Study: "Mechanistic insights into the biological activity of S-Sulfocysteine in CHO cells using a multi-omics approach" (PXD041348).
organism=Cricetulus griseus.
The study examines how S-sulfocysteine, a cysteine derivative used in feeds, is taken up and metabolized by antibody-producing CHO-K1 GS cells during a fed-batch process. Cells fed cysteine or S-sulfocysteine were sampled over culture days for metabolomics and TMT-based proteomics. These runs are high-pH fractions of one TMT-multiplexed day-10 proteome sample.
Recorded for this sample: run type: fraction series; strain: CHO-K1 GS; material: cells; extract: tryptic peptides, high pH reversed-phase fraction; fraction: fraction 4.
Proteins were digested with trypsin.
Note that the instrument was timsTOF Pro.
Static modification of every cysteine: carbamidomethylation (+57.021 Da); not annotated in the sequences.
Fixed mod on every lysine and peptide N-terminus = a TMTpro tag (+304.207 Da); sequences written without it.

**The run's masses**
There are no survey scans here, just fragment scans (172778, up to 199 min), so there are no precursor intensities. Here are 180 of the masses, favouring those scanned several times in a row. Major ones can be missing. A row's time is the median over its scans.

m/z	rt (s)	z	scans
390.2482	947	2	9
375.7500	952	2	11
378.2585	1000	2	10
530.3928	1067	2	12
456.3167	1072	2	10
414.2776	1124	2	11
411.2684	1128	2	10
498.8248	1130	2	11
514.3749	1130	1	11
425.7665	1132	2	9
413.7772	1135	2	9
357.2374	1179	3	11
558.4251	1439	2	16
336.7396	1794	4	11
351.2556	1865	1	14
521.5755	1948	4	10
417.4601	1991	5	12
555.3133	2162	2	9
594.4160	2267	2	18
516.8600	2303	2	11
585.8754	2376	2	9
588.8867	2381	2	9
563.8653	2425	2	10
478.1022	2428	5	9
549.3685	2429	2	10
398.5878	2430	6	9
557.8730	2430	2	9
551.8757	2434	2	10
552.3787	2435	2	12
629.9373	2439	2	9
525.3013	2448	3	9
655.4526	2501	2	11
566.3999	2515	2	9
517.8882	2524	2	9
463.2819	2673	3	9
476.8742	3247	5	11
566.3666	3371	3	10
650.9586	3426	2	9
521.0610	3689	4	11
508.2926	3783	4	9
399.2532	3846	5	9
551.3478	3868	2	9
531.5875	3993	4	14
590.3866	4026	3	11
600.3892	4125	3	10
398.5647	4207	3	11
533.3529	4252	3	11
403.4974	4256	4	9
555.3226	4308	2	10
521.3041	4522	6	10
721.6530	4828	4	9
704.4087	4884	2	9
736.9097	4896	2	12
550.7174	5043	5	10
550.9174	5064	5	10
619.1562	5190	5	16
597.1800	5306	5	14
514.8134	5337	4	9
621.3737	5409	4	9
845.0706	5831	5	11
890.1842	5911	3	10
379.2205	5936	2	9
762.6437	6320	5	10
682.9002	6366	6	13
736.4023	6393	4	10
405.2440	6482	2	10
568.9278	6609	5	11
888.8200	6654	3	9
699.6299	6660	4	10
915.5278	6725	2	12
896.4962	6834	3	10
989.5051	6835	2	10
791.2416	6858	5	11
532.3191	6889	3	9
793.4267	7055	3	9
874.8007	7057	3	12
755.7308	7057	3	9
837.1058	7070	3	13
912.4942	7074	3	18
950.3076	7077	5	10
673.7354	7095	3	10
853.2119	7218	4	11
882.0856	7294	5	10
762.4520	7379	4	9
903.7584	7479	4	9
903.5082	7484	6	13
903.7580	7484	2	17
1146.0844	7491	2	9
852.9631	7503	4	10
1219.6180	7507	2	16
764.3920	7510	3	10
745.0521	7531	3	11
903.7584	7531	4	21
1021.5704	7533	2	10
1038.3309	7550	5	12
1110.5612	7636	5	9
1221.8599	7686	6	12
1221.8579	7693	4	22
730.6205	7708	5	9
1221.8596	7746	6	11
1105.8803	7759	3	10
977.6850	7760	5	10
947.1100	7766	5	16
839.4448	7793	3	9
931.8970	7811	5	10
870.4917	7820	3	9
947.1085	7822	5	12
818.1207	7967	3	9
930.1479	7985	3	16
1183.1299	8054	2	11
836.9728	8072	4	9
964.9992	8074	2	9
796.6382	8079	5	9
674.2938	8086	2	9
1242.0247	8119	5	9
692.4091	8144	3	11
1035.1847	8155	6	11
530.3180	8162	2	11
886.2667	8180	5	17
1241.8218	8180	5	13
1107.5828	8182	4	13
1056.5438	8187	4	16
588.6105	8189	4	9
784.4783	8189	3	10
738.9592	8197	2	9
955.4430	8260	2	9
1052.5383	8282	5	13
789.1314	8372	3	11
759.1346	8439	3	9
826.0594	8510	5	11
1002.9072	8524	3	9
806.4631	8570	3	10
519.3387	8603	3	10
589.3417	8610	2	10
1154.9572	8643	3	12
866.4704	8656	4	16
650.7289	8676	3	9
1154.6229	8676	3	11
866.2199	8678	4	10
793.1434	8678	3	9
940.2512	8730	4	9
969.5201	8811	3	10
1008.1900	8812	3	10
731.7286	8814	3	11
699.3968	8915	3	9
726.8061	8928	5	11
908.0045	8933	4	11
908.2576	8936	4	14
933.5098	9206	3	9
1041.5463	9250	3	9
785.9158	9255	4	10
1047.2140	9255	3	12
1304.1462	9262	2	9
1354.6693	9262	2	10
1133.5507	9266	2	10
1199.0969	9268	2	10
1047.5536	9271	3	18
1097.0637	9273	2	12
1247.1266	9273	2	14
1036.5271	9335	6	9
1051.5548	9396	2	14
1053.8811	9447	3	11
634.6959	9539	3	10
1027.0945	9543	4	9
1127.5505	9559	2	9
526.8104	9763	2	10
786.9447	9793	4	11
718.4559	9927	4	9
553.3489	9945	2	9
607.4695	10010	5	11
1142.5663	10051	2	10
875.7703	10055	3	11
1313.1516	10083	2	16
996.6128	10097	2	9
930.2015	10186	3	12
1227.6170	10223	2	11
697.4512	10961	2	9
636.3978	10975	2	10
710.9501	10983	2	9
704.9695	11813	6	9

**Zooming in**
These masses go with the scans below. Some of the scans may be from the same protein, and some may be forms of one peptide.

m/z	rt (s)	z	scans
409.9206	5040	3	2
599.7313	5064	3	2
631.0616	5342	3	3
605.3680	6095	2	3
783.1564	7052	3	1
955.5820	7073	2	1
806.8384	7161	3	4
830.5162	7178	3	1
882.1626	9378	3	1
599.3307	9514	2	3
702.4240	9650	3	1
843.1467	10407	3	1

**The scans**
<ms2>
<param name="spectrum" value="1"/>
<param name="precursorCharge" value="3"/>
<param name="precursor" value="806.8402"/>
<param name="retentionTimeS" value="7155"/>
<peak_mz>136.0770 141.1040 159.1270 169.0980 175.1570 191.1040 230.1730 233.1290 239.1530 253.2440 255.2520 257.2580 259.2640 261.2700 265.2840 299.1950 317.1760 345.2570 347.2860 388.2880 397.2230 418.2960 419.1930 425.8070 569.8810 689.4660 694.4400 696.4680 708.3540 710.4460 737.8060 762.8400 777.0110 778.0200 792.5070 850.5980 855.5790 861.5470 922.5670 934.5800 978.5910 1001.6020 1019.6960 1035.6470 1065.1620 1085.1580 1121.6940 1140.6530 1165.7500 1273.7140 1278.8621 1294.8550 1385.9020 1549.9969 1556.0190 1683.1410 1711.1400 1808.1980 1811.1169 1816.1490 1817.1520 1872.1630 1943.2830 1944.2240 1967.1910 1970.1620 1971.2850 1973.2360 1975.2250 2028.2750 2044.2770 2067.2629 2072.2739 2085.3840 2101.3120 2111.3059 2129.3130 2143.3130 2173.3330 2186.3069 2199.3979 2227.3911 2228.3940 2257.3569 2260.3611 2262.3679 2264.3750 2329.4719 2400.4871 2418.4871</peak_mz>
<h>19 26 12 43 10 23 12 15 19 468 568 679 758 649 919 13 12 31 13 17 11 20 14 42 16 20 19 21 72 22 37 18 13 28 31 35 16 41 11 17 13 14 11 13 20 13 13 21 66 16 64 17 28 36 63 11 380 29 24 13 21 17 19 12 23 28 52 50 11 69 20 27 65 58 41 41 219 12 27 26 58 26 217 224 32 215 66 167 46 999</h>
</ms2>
Matches:
1. LKPAFIKPYGTVTA - confident
Explained peaks: [(136.0770, "Imm-Y"), (191.1040, "y2"), (418.2960, "b1"), (425.8070, "b2 2+"), (708.3540, "y7"), (850.5980, "b2"), (1065.1620, "b11 2+"), (1140.6530, "y8"), (1165.7500, "b5"), (1278.8621, "b6"), (1683.1410, "a7"), (1711.1400, "b7"), (1808.1980, "b8"), (1971.2850, "b9"), (2028.2750, "b10"), (2111.3059, "b11-H2O"), (2129.3130, "b11"), (2228.3940, "b12"), (2329.4719, "b13"), (2418.4871, "parent")]

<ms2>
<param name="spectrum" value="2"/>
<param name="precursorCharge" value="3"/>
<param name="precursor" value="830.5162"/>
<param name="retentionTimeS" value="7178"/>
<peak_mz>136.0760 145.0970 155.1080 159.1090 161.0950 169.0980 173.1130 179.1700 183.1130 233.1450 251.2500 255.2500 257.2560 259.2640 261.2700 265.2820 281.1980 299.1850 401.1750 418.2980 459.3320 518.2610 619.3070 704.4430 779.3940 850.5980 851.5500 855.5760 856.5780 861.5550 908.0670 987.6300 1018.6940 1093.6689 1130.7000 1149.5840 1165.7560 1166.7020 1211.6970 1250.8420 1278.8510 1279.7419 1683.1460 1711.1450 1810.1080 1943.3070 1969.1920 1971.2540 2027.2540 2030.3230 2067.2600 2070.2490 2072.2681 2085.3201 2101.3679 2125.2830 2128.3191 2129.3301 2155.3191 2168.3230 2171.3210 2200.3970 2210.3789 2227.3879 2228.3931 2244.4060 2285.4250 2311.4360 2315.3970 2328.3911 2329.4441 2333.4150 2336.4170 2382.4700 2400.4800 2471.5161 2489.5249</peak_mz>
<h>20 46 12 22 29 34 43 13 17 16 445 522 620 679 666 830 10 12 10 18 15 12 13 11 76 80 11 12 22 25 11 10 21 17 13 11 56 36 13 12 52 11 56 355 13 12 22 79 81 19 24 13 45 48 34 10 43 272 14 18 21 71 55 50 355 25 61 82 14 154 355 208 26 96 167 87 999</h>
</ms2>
Relative to scan 1, the neutral mass is about 71.03 Da heavier. Recurring here: that scan's b2, b5, b6, b7, b9, b11, b12 and b13. Moved by the same mass: scan 1's y7 to 779.3940 (y8 here), y8 to 1211.6970 (y9 here).
Matches:
1. LKPAFIKPYGTVTAA - confident
Explained peaks: [(136.0760, "Imm-Y"), (161.0950, "y2"), (418.2980, "b1"), (518.2610, "int. PYGTV"), (619.3070, "int. PYGTVT"), (779.3940, "y8"), (850.5980, "b2"), (861.5550, "int. PAFIK"), (1018.6940, "b4"), (1165.7560, "b5"), (1211.6970, "y9"), (1250.8420, "a6"), (1278.8510, "b6"), (1683.1460, "a7"), (1711.1450, "b7"), (1971.2540, "b9"), (2072.2681, "y14"), (2129.3301, "b11"), (2200.3970, "a12"), (2210.3789, "b12-H2O"), (2228.3931, "b12"), (2311.4360, "b13-H2O"), (2329.4441, "b13"), (2382.4700, "b14-H2O"), (2400.4800, "b14"), (2489.5249, "parent")]

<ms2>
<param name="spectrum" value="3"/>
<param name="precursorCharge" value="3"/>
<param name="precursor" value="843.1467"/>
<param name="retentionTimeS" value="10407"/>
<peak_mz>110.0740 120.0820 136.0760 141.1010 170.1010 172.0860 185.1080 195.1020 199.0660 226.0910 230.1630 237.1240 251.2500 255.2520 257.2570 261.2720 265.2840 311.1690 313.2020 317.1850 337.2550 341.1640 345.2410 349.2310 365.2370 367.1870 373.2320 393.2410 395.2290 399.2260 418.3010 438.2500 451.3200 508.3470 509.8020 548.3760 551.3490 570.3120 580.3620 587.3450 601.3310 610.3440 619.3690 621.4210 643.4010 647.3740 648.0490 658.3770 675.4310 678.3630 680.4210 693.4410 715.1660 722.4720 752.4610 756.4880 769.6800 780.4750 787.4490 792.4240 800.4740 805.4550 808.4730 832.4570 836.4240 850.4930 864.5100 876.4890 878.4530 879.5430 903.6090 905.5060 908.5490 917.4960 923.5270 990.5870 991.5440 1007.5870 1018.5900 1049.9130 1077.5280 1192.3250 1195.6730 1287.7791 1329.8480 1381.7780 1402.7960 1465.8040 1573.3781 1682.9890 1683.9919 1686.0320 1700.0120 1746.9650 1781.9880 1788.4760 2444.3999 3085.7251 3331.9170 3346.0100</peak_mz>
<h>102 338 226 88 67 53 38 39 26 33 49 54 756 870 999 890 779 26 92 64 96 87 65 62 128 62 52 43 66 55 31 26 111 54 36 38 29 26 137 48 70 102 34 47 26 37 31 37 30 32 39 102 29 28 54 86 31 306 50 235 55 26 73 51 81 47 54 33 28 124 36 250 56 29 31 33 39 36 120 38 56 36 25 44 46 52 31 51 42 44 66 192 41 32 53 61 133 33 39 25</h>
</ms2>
Matches:
1. MLENLLNSISTQVSLEK - fairly confident
Explained peaks: [(451.3200, "y1"), (580.3620, "y2"), (675.4310, "y3-H2O"), (693.4410, "y3"), (780.4750, "y4"), (792.4240, "b4"), (879.5430, "y5"), (905.5060, "b5"), (990.5870, "y6-NH3"), (1007.5870, "y6"), (1018.5900, "b6"), (1195.6730, "y8")]

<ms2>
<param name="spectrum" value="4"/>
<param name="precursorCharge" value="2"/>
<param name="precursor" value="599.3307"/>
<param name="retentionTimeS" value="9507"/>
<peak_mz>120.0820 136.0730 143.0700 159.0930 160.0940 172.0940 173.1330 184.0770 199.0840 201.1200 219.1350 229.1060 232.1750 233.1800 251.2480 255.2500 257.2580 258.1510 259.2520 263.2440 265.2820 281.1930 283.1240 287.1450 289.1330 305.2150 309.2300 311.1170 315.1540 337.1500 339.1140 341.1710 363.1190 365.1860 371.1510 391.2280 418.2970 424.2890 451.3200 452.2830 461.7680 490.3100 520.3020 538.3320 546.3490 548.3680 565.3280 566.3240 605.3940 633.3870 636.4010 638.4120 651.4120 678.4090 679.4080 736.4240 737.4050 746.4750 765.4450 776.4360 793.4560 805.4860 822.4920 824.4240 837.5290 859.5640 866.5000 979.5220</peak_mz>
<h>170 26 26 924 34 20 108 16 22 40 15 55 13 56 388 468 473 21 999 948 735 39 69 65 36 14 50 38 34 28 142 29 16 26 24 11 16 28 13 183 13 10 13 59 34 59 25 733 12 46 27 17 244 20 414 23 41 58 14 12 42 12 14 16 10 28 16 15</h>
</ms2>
Matches:
1. FNIWGGSL - fairly confident
Explained peaks: [(120.0820, "Imm-F"), (159.0930, "Imm-W"), (201.1200, "y2-H2O"), (219.1350, "y2"), (305.2150, "intact tag"), (424.2890, "a1"), (452.2830, "b1"), (538.3320, "a2"), (566.3240, "b2"), (651.4120, "a3"), (679.4080, "b3"), (979.5220, "b6")]

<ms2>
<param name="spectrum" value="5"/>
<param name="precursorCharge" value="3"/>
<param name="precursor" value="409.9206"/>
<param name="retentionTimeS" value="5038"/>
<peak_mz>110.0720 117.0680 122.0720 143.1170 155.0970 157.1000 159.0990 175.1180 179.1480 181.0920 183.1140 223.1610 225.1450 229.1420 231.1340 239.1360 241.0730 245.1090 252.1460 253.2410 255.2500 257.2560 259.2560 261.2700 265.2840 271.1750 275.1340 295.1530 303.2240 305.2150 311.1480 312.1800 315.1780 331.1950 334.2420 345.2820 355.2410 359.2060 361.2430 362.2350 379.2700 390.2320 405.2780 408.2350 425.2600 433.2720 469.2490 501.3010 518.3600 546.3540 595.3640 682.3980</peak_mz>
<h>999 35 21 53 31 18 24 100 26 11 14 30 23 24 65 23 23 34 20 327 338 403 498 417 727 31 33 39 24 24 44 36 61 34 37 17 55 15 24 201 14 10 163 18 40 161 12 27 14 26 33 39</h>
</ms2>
Matches:
1. GALSGLLHR - confident
Explained peaks: [(110.0720, "Imm-H"), (175.1180, "y1"), (295.1530, "y2-NH3"), (305.2150, "intact tag"), (312.1800, "y2"), (334.2420, "a1"), (362.2350, "b1"), (405.2780, "a2"), (408.2350, "y3-NH3"), (425.2600, "y3"), (433.2720, "b2"), (518.3600, "a3"), (546.3540, "b3"), (595.3640, "y5"), (682.3980, "y6")]

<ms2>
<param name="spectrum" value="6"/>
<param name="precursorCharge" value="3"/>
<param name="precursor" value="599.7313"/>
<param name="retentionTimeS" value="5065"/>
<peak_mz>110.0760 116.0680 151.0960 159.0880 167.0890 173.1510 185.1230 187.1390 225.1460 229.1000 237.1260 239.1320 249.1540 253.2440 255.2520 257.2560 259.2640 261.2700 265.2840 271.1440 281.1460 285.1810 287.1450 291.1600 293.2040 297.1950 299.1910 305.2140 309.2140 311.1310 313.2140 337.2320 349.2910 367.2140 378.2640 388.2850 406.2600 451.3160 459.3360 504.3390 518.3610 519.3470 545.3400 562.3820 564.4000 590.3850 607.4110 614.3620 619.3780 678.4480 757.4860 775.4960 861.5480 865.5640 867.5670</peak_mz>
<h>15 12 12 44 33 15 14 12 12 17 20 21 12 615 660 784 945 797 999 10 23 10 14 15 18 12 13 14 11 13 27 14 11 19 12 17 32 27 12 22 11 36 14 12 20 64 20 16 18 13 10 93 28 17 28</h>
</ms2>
Matches:
1. TLAKPNIK - fairly confident
Explained peaks: [(305.2140, "intact tag"), (378.2640, "a1"), (406.2600, "b1"), (451.3160, "y1"), (519.3470, "b2"), (562.3820, "a3"), (564.4000, "y2"), (590.3850, "b3"), (678.4480, "y3"), (757.4860, "y4-H2O"), (775.4960, "y4")]

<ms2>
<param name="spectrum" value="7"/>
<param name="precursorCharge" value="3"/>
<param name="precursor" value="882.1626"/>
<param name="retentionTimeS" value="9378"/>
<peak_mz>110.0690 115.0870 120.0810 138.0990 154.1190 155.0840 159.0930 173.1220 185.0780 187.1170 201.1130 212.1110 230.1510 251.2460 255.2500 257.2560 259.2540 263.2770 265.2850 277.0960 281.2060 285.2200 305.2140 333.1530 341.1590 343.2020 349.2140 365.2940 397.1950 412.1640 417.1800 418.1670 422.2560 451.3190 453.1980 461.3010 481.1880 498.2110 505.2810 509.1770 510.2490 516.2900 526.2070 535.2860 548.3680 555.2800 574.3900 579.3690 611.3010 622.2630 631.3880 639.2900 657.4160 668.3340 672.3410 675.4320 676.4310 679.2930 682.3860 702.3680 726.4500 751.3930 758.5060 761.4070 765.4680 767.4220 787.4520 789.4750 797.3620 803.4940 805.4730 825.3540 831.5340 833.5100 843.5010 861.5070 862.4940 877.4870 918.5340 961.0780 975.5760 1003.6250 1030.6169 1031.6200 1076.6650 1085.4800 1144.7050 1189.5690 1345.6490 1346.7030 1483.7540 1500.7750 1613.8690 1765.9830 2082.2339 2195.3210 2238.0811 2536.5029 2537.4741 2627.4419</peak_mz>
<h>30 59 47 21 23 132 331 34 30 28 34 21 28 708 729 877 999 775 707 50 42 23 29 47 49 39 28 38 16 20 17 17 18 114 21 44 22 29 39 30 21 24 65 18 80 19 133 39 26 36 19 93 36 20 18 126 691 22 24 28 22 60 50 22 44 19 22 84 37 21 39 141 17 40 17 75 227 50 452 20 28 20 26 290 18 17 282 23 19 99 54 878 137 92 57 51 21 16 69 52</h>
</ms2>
Matches:
1. GVITWGLLPGPCNLGEPQK - confident
Explained peaks: [(159.0930, "Imm-W"), (305.2140, "intact tag"), (412.1640, "int. PGPC"), (451.3190, "y1"), (461.3010, "b2"), (526.2070, "int. PGPCN"), (574.3900, "b3"), (639.2900, "int. PGPCNL"), (675.4320, "b4"), (676.4310, "y3"), (702.3680, "y10 2+"), (805.4730, "y4"), (843.5010, "b5-H2O"), (861.5070, "b5"), (862.4940, "y5"), (918.5340, "b6"), (975.5760, "y6"), (1003.6250, "a7"), (1031.6200, "b7"), (1144.7050, "b8"), (1346.7030, "y9"), (1483.7540, "y11-NH3"), (1500.7750, "y11"), (1613.8690, "y12")]

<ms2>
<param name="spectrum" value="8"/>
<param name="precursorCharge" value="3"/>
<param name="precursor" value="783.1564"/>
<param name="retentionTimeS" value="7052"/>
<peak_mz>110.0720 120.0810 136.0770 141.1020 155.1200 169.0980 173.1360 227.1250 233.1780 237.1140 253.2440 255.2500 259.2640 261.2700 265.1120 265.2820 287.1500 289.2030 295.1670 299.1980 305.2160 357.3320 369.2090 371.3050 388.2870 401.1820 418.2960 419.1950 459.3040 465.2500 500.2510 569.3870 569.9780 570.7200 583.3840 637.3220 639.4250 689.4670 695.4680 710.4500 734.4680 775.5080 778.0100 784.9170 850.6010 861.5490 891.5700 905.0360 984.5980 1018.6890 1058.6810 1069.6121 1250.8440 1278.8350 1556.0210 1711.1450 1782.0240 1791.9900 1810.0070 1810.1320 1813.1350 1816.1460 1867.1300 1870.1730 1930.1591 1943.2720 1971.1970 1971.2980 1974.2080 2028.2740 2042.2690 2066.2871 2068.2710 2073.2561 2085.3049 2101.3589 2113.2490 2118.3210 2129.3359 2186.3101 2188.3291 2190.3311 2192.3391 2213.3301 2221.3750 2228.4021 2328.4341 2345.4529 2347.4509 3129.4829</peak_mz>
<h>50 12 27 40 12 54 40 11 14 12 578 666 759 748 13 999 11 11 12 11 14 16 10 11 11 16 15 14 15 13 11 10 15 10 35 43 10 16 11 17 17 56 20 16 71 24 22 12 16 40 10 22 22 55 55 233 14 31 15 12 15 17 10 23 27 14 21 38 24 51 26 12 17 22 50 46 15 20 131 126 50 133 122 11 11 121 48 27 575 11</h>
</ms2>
Compared with scan 1, the neutral mass is about 71.05 Da lighter. The peaks in common include that scan's b1, b2, b6, b7, b9, b10, b11 and b12. Moved by the same mass: that scan's y8 to 1069.6121 (y7 here).
Matches:
1. LKPAFIKPYGTVT - fairly confident
Explained peaks: [(120.0810, "Imm-F"), (136.0770, "Imm-Y"), (305.2160, "intact tag"), (418.2960, "b1"), (583.3840, "b5 2+"), (637.3220, "y6"), (850.6010, "b2"), (1018.6890, "b4"), (1069.6121, "y7"), (1250.8440, "a6"), (1278.8350, "b6"), (1711.1450, "b7"), (1930.1591, "y12"), (1943.2720, "a9"), (1971.2980, "b9"), (2028.2740, "b10"), (2129.3359, "b11"), (2228.4021, "b12"), (2347.4509, "parent")]

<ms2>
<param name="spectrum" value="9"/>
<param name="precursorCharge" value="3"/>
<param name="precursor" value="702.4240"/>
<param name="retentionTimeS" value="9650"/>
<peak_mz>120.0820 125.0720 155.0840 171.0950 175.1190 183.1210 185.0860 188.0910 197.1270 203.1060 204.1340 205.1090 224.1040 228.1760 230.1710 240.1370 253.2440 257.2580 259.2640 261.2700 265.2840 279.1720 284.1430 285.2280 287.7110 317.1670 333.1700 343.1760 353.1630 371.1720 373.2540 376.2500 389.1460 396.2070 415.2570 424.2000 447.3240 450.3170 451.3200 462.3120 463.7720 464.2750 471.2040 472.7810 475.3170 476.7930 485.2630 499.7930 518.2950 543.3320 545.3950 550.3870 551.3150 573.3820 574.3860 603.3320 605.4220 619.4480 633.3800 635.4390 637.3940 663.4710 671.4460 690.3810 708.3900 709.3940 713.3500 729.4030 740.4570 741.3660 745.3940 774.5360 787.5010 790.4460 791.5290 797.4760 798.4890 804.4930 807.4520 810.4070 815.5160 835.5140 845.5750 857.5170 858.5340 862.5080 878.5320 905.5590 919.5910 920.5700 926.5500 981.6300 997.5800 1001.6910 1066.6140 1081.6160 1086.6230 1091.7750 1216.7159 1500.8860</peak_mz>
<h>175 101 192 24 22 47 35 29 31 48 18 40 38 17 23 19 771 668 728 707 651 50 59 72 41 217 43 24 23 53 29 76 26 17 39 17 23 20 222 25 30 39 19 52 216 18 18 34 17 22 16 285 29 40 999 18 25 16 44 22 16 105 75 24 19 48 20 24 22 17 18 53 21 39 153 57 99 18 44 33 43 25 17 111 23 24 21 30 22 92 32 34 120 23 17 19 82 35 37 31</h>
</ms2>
Matches:
1. AVVPWSAAVEQLVK - confident
Explained peaks: [(371.1720, "int. PWS"), (376.2500, "b1"), (447.3240, "a2"), (451.3200, "y1"), (475.3170, "b2"), (550.3870, "y2"), (574.3860, "b3"), (663.4710, "y3"), (791.5290, "y4"), (857.5170, "b5"), (920.5700, "y5"), (997.5800, "b7-H2O"), (1086.6230, "b8")]

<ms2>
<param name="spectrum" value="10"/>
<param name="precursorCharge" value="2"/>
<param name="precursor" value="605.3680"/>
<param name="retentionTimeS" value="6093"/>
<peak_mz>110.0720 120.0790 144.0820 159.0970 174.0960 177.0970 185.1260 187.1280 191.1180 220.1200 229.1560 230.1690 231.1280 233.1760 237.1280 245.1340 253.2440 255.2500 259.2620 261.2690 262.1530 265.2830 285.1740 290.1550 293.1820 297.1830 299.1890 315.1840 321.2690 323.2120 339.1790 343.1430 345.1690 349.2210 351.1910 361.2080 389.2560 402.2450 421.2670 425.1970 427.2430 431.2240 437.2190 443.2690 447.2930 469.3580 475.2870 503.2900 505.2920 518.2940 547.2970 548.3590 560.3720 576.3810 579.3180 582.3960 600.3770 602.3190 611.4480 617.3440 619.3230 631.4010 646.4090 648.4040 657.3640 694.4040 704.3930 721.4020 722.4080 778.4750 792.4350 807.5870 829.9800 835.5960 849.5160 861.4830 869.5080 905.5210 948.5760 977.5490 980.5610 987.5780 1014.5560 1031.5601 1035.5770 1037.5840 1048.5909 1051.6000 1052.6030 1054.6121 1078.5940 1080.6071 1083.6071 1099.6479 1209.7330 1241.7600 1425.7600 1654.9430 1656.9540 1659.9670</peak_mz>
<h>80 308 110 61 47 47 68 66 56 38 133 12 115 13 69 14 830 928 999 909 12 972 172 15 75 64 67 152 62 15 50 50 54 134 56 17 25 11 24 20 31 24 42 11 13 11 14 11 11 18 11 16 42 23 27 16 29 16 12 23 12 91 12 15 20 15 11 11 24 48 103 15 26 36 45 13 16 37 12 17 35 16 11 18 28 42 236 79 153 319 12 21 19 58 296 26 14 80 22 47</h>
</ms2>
Matches:
1. LAAAFAVSR - fairly confident
Explained peaks: [(120.0790, "Imm-F"), (262.1530, "y2"), (361.2080, "y7 2+"), (560.3720, "b3"), (579.3180, "y5"), (631.4010, "b4"), (721.4020, "y7"), (778.4750, "b5"), (792.4350, "y8"), (849.5160, "b6"), (948.5760, "b7"), (1209.7330, "parent")]

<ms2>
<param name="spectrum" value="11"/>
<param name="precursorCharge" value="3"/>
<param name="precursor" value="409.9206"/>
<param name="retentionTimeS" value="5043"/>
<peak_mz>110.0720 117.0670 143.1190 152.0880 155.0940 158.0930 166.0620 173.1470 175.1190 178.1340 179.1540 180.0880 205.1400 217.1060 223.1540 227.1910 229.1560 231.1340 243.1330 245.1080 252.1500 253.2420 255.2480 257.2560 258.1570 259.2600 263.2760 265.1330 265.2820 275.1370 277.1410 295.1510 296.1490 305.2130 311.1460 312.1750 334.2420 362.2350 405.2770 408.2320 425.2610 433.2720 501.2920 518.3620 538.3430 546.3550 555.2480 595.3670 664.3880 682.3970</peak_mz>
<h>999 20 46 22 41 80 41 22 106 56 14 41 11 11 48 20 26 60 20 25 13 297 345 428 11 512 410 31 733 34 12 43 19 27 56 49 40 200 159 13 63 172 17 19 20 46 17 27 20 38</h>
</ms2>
Same precursor as scan 5 and at about the same time. The peaks in common include that scan's b1, b2, b3, y1, y2, y3, y5 and y6.
Matches:
1. GALSGLLHR - confident
Explained peaks: [(110.0720, "Imm-H"), (158.0930, "y1-NH3"), (175.1190, "y1"), (295.1510, "y2-NH3"), (305.2130, "intact tag"), (312.1750, "y2"), (334.2420, "a1"), (362.2350, "b1"), (405.2770, "a2"), (408.2320, "y3-NH3"), (425.2610, "y3"), (433.2720, "b2"), (518.3620, "a3"), (538.3430, "y4"), (546.3550, "b3"), (595.3670, "y5"), (664.3880, "y6-H2O"), (682.3970, "y6")]

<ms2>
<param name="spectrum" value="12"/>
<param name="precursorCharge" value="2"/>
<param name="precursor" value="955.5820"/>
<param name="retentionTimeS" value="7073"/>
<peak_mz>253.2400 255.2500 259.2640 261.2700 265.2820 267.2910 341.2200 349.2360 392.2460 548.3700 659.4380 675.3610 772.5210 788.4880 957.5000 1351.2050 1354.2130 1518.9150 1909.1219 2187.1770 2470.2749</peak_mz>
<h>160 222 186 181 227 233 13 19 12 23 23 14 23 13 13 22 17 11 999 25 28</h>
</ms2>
Matches:
1. QLLLGPTYATPK - leaning
Explained peaks: [(548.3700, "y2"), (659.4380, "b3"), (772.5210, "b4")]

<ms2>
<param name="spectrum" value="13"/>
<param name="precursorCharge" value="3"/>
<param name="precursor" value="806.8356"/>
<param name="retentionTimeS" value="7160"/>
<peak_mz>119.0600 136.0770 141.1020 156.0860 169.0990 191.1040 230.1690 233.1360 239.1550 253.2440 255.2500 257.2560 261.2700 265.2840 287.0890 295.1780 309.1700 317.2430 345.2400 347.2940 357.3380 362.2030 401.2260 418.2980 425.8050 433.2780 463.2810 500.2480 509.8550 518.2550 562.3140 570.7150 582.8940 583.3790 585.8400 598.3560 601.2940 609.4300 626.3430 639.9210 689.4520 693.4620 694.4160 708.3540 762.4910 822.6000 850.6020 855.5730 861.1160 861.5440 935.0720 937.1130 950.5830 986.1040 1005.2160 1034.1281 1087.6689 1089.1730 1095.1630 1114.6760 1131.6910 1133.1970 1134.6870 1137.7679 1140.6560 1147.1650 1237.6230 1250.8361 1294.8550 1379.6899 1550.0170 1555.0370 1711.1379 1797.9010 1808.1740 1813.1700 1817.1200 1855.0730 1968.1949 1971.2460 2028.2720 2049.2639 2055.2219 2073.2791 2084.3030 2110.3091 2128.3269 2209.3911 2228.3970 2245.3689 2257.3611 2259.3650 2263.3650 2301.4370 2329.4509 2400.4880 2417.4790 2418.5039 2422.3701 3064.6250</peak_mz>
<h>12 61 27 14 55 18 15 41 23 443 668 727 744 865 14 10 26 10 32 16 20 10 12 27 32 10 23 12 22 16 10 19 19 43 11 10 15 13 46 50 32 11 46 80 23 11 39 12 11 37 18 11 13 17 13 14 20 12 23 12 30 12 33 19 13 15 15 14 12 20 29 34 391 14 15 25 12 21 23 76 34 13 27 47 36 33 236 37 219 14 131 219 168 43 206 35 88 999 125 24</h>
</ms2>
Same precursor as scan 1 and at about the same time. Shared peaks include that scan's b8, b9, b10, b12, b13, y2, y7 and y8.
Matches:
1. LKPAFIKPYGTVTA - confident
Explained peaks: [(136.0770, "Imm-Y"), (191.1040, "y2"), (418.2980, "b1"), (425.8050, "b2 2+"), (509.8550, "b4 2+"), (562.3140, "y8-NH3 2+"), (583.3790, "b5 2+"), (639.9210, "b6 2+"), (708.3540, "y7"), (822.6000, "a2"), (850.6020, "b2"), (1140.6560, "y8"), (1711.1379, "b7"), (1808.1740, "b8"), (1971.2460, "b9"), (2028.2720, "b10"), (2228.3970, "b12"), (2301.4370, "a13"), (2329.4509, "b13"), (2418.5039, "parent")]

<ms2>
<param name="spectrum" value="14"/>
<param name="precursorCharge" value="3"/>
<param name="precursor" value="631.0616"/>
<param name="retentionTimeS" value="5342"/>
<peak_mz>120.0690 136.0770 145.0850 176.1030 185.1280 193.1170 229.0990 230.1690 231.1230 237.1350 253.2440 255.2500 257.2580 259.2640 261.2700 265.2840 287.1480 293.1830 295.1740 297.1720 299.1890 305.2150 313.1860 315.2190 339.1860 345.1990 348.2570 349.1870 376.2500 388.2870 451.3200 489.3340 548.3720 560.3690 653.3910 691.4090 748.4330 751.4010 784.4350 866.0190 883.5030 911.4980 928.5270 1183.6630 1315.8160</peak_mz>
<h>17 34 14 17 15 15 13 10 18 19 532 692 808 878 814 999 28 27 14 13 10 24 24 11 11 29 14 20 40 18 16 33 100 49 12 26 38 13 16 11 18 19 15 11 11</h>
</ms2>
Matches:
1. ALAMGYKPK - fairly confident
Explained peaks: [(136.0770, "Imm-Y"), (305.2150, "intact tag"), (348.2570, "a1"), (376.2500, "b1"), (451.3200, "y1"), (489.3340, "b2"), (548.3720, "y2"), (560.3690, "b3"), (691.4090, "b4"), (748.4330, "b5"), (883.5030, "a6"), (911.4980, "b6")]

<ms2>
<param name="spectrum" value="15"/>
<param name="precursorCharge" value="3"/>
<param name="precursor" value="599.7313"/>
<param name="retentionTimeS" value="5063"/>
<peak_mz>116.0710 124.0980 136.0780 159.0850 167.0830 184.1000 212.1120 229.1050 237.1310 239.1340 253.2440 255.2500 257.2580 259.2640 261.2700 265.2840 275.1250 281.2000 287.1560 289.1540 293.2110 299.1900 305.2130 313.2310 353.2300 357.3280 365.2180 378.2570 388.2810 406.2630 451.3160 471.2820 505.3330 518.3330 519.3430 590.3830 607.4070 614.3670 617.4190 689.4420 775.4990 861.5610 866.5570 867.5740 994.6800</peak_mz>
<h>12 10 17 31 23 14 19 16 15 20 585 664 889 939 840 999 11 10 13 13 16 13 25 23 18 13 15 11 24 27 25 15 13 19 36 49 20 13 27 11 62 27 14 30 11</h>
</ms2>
The same precursor as scan 6 and at about the same time. The peaks in common include scan 6's b1, b2, b3, y1 and y4.
Matches:
1. TLAKPNIK - fairly confident
Explained peaks: [(305.2130, "intact tag"), (406.2630, "b1"), (451.3160, "y1"), (519.3430, "b2"), (590.3830, "b3"), (775.4990, "y4")]

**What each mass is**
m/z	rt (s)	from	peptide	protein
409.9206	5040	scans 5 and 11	GALSGLLHR	Hadhb
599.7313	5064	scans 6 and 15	TLAKPNIK	Hadhb
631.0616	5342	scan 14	ALAMGYKPK	Hadhb
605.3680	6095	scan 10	LAAAFAVSR	Hadhb
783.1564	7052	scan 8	LKPAFIKPYGTVT	Hadhb
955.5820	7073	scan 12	QLLLGPTYATPK (uncertain)	Hadhb, if the peptide is right
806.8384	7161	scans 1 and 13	LKPAFIKPYGTVTA	Hadhb
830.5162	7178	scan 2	LKPAFIKPYGTVTAA	Hadhb
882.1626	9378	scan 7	GVITWGLLPGPCNLGEPQK	Msto1
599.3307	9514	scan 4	FNIWGGSL	Hadhb
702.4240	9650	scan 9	AVVPWSAAVEQLVK	Kinetochore-associated protein 1 isoform X4 (A0A9J7FYE9)
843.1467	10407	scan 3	MLENLLNSISTQVSLEK	Kinetochore-associated protein 1 isoform X4 (A0A9J7FYE9)

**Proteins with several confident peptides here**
- Scans 1, 2, 4, 5, 6, 8, 10, 11, 13, 14 and 15: 8 peptides of Trifunctional enzyme subunit beta, mitochondrial (Hadhb, A0A8C2MCX5). These scans cover residues 46-53, 83-91, 231-239, 293-307, 327-335 and 418-425 of its 475 residues. Scan 12 may belong here too.
- Scans 3 and 9: 2 peptides of Kinetochore-associated protein 1 isoform X4 (LOC100766053, A0A9J7FYE9). These scans cover residues 583-599 and 806-819 of its 2229 residues.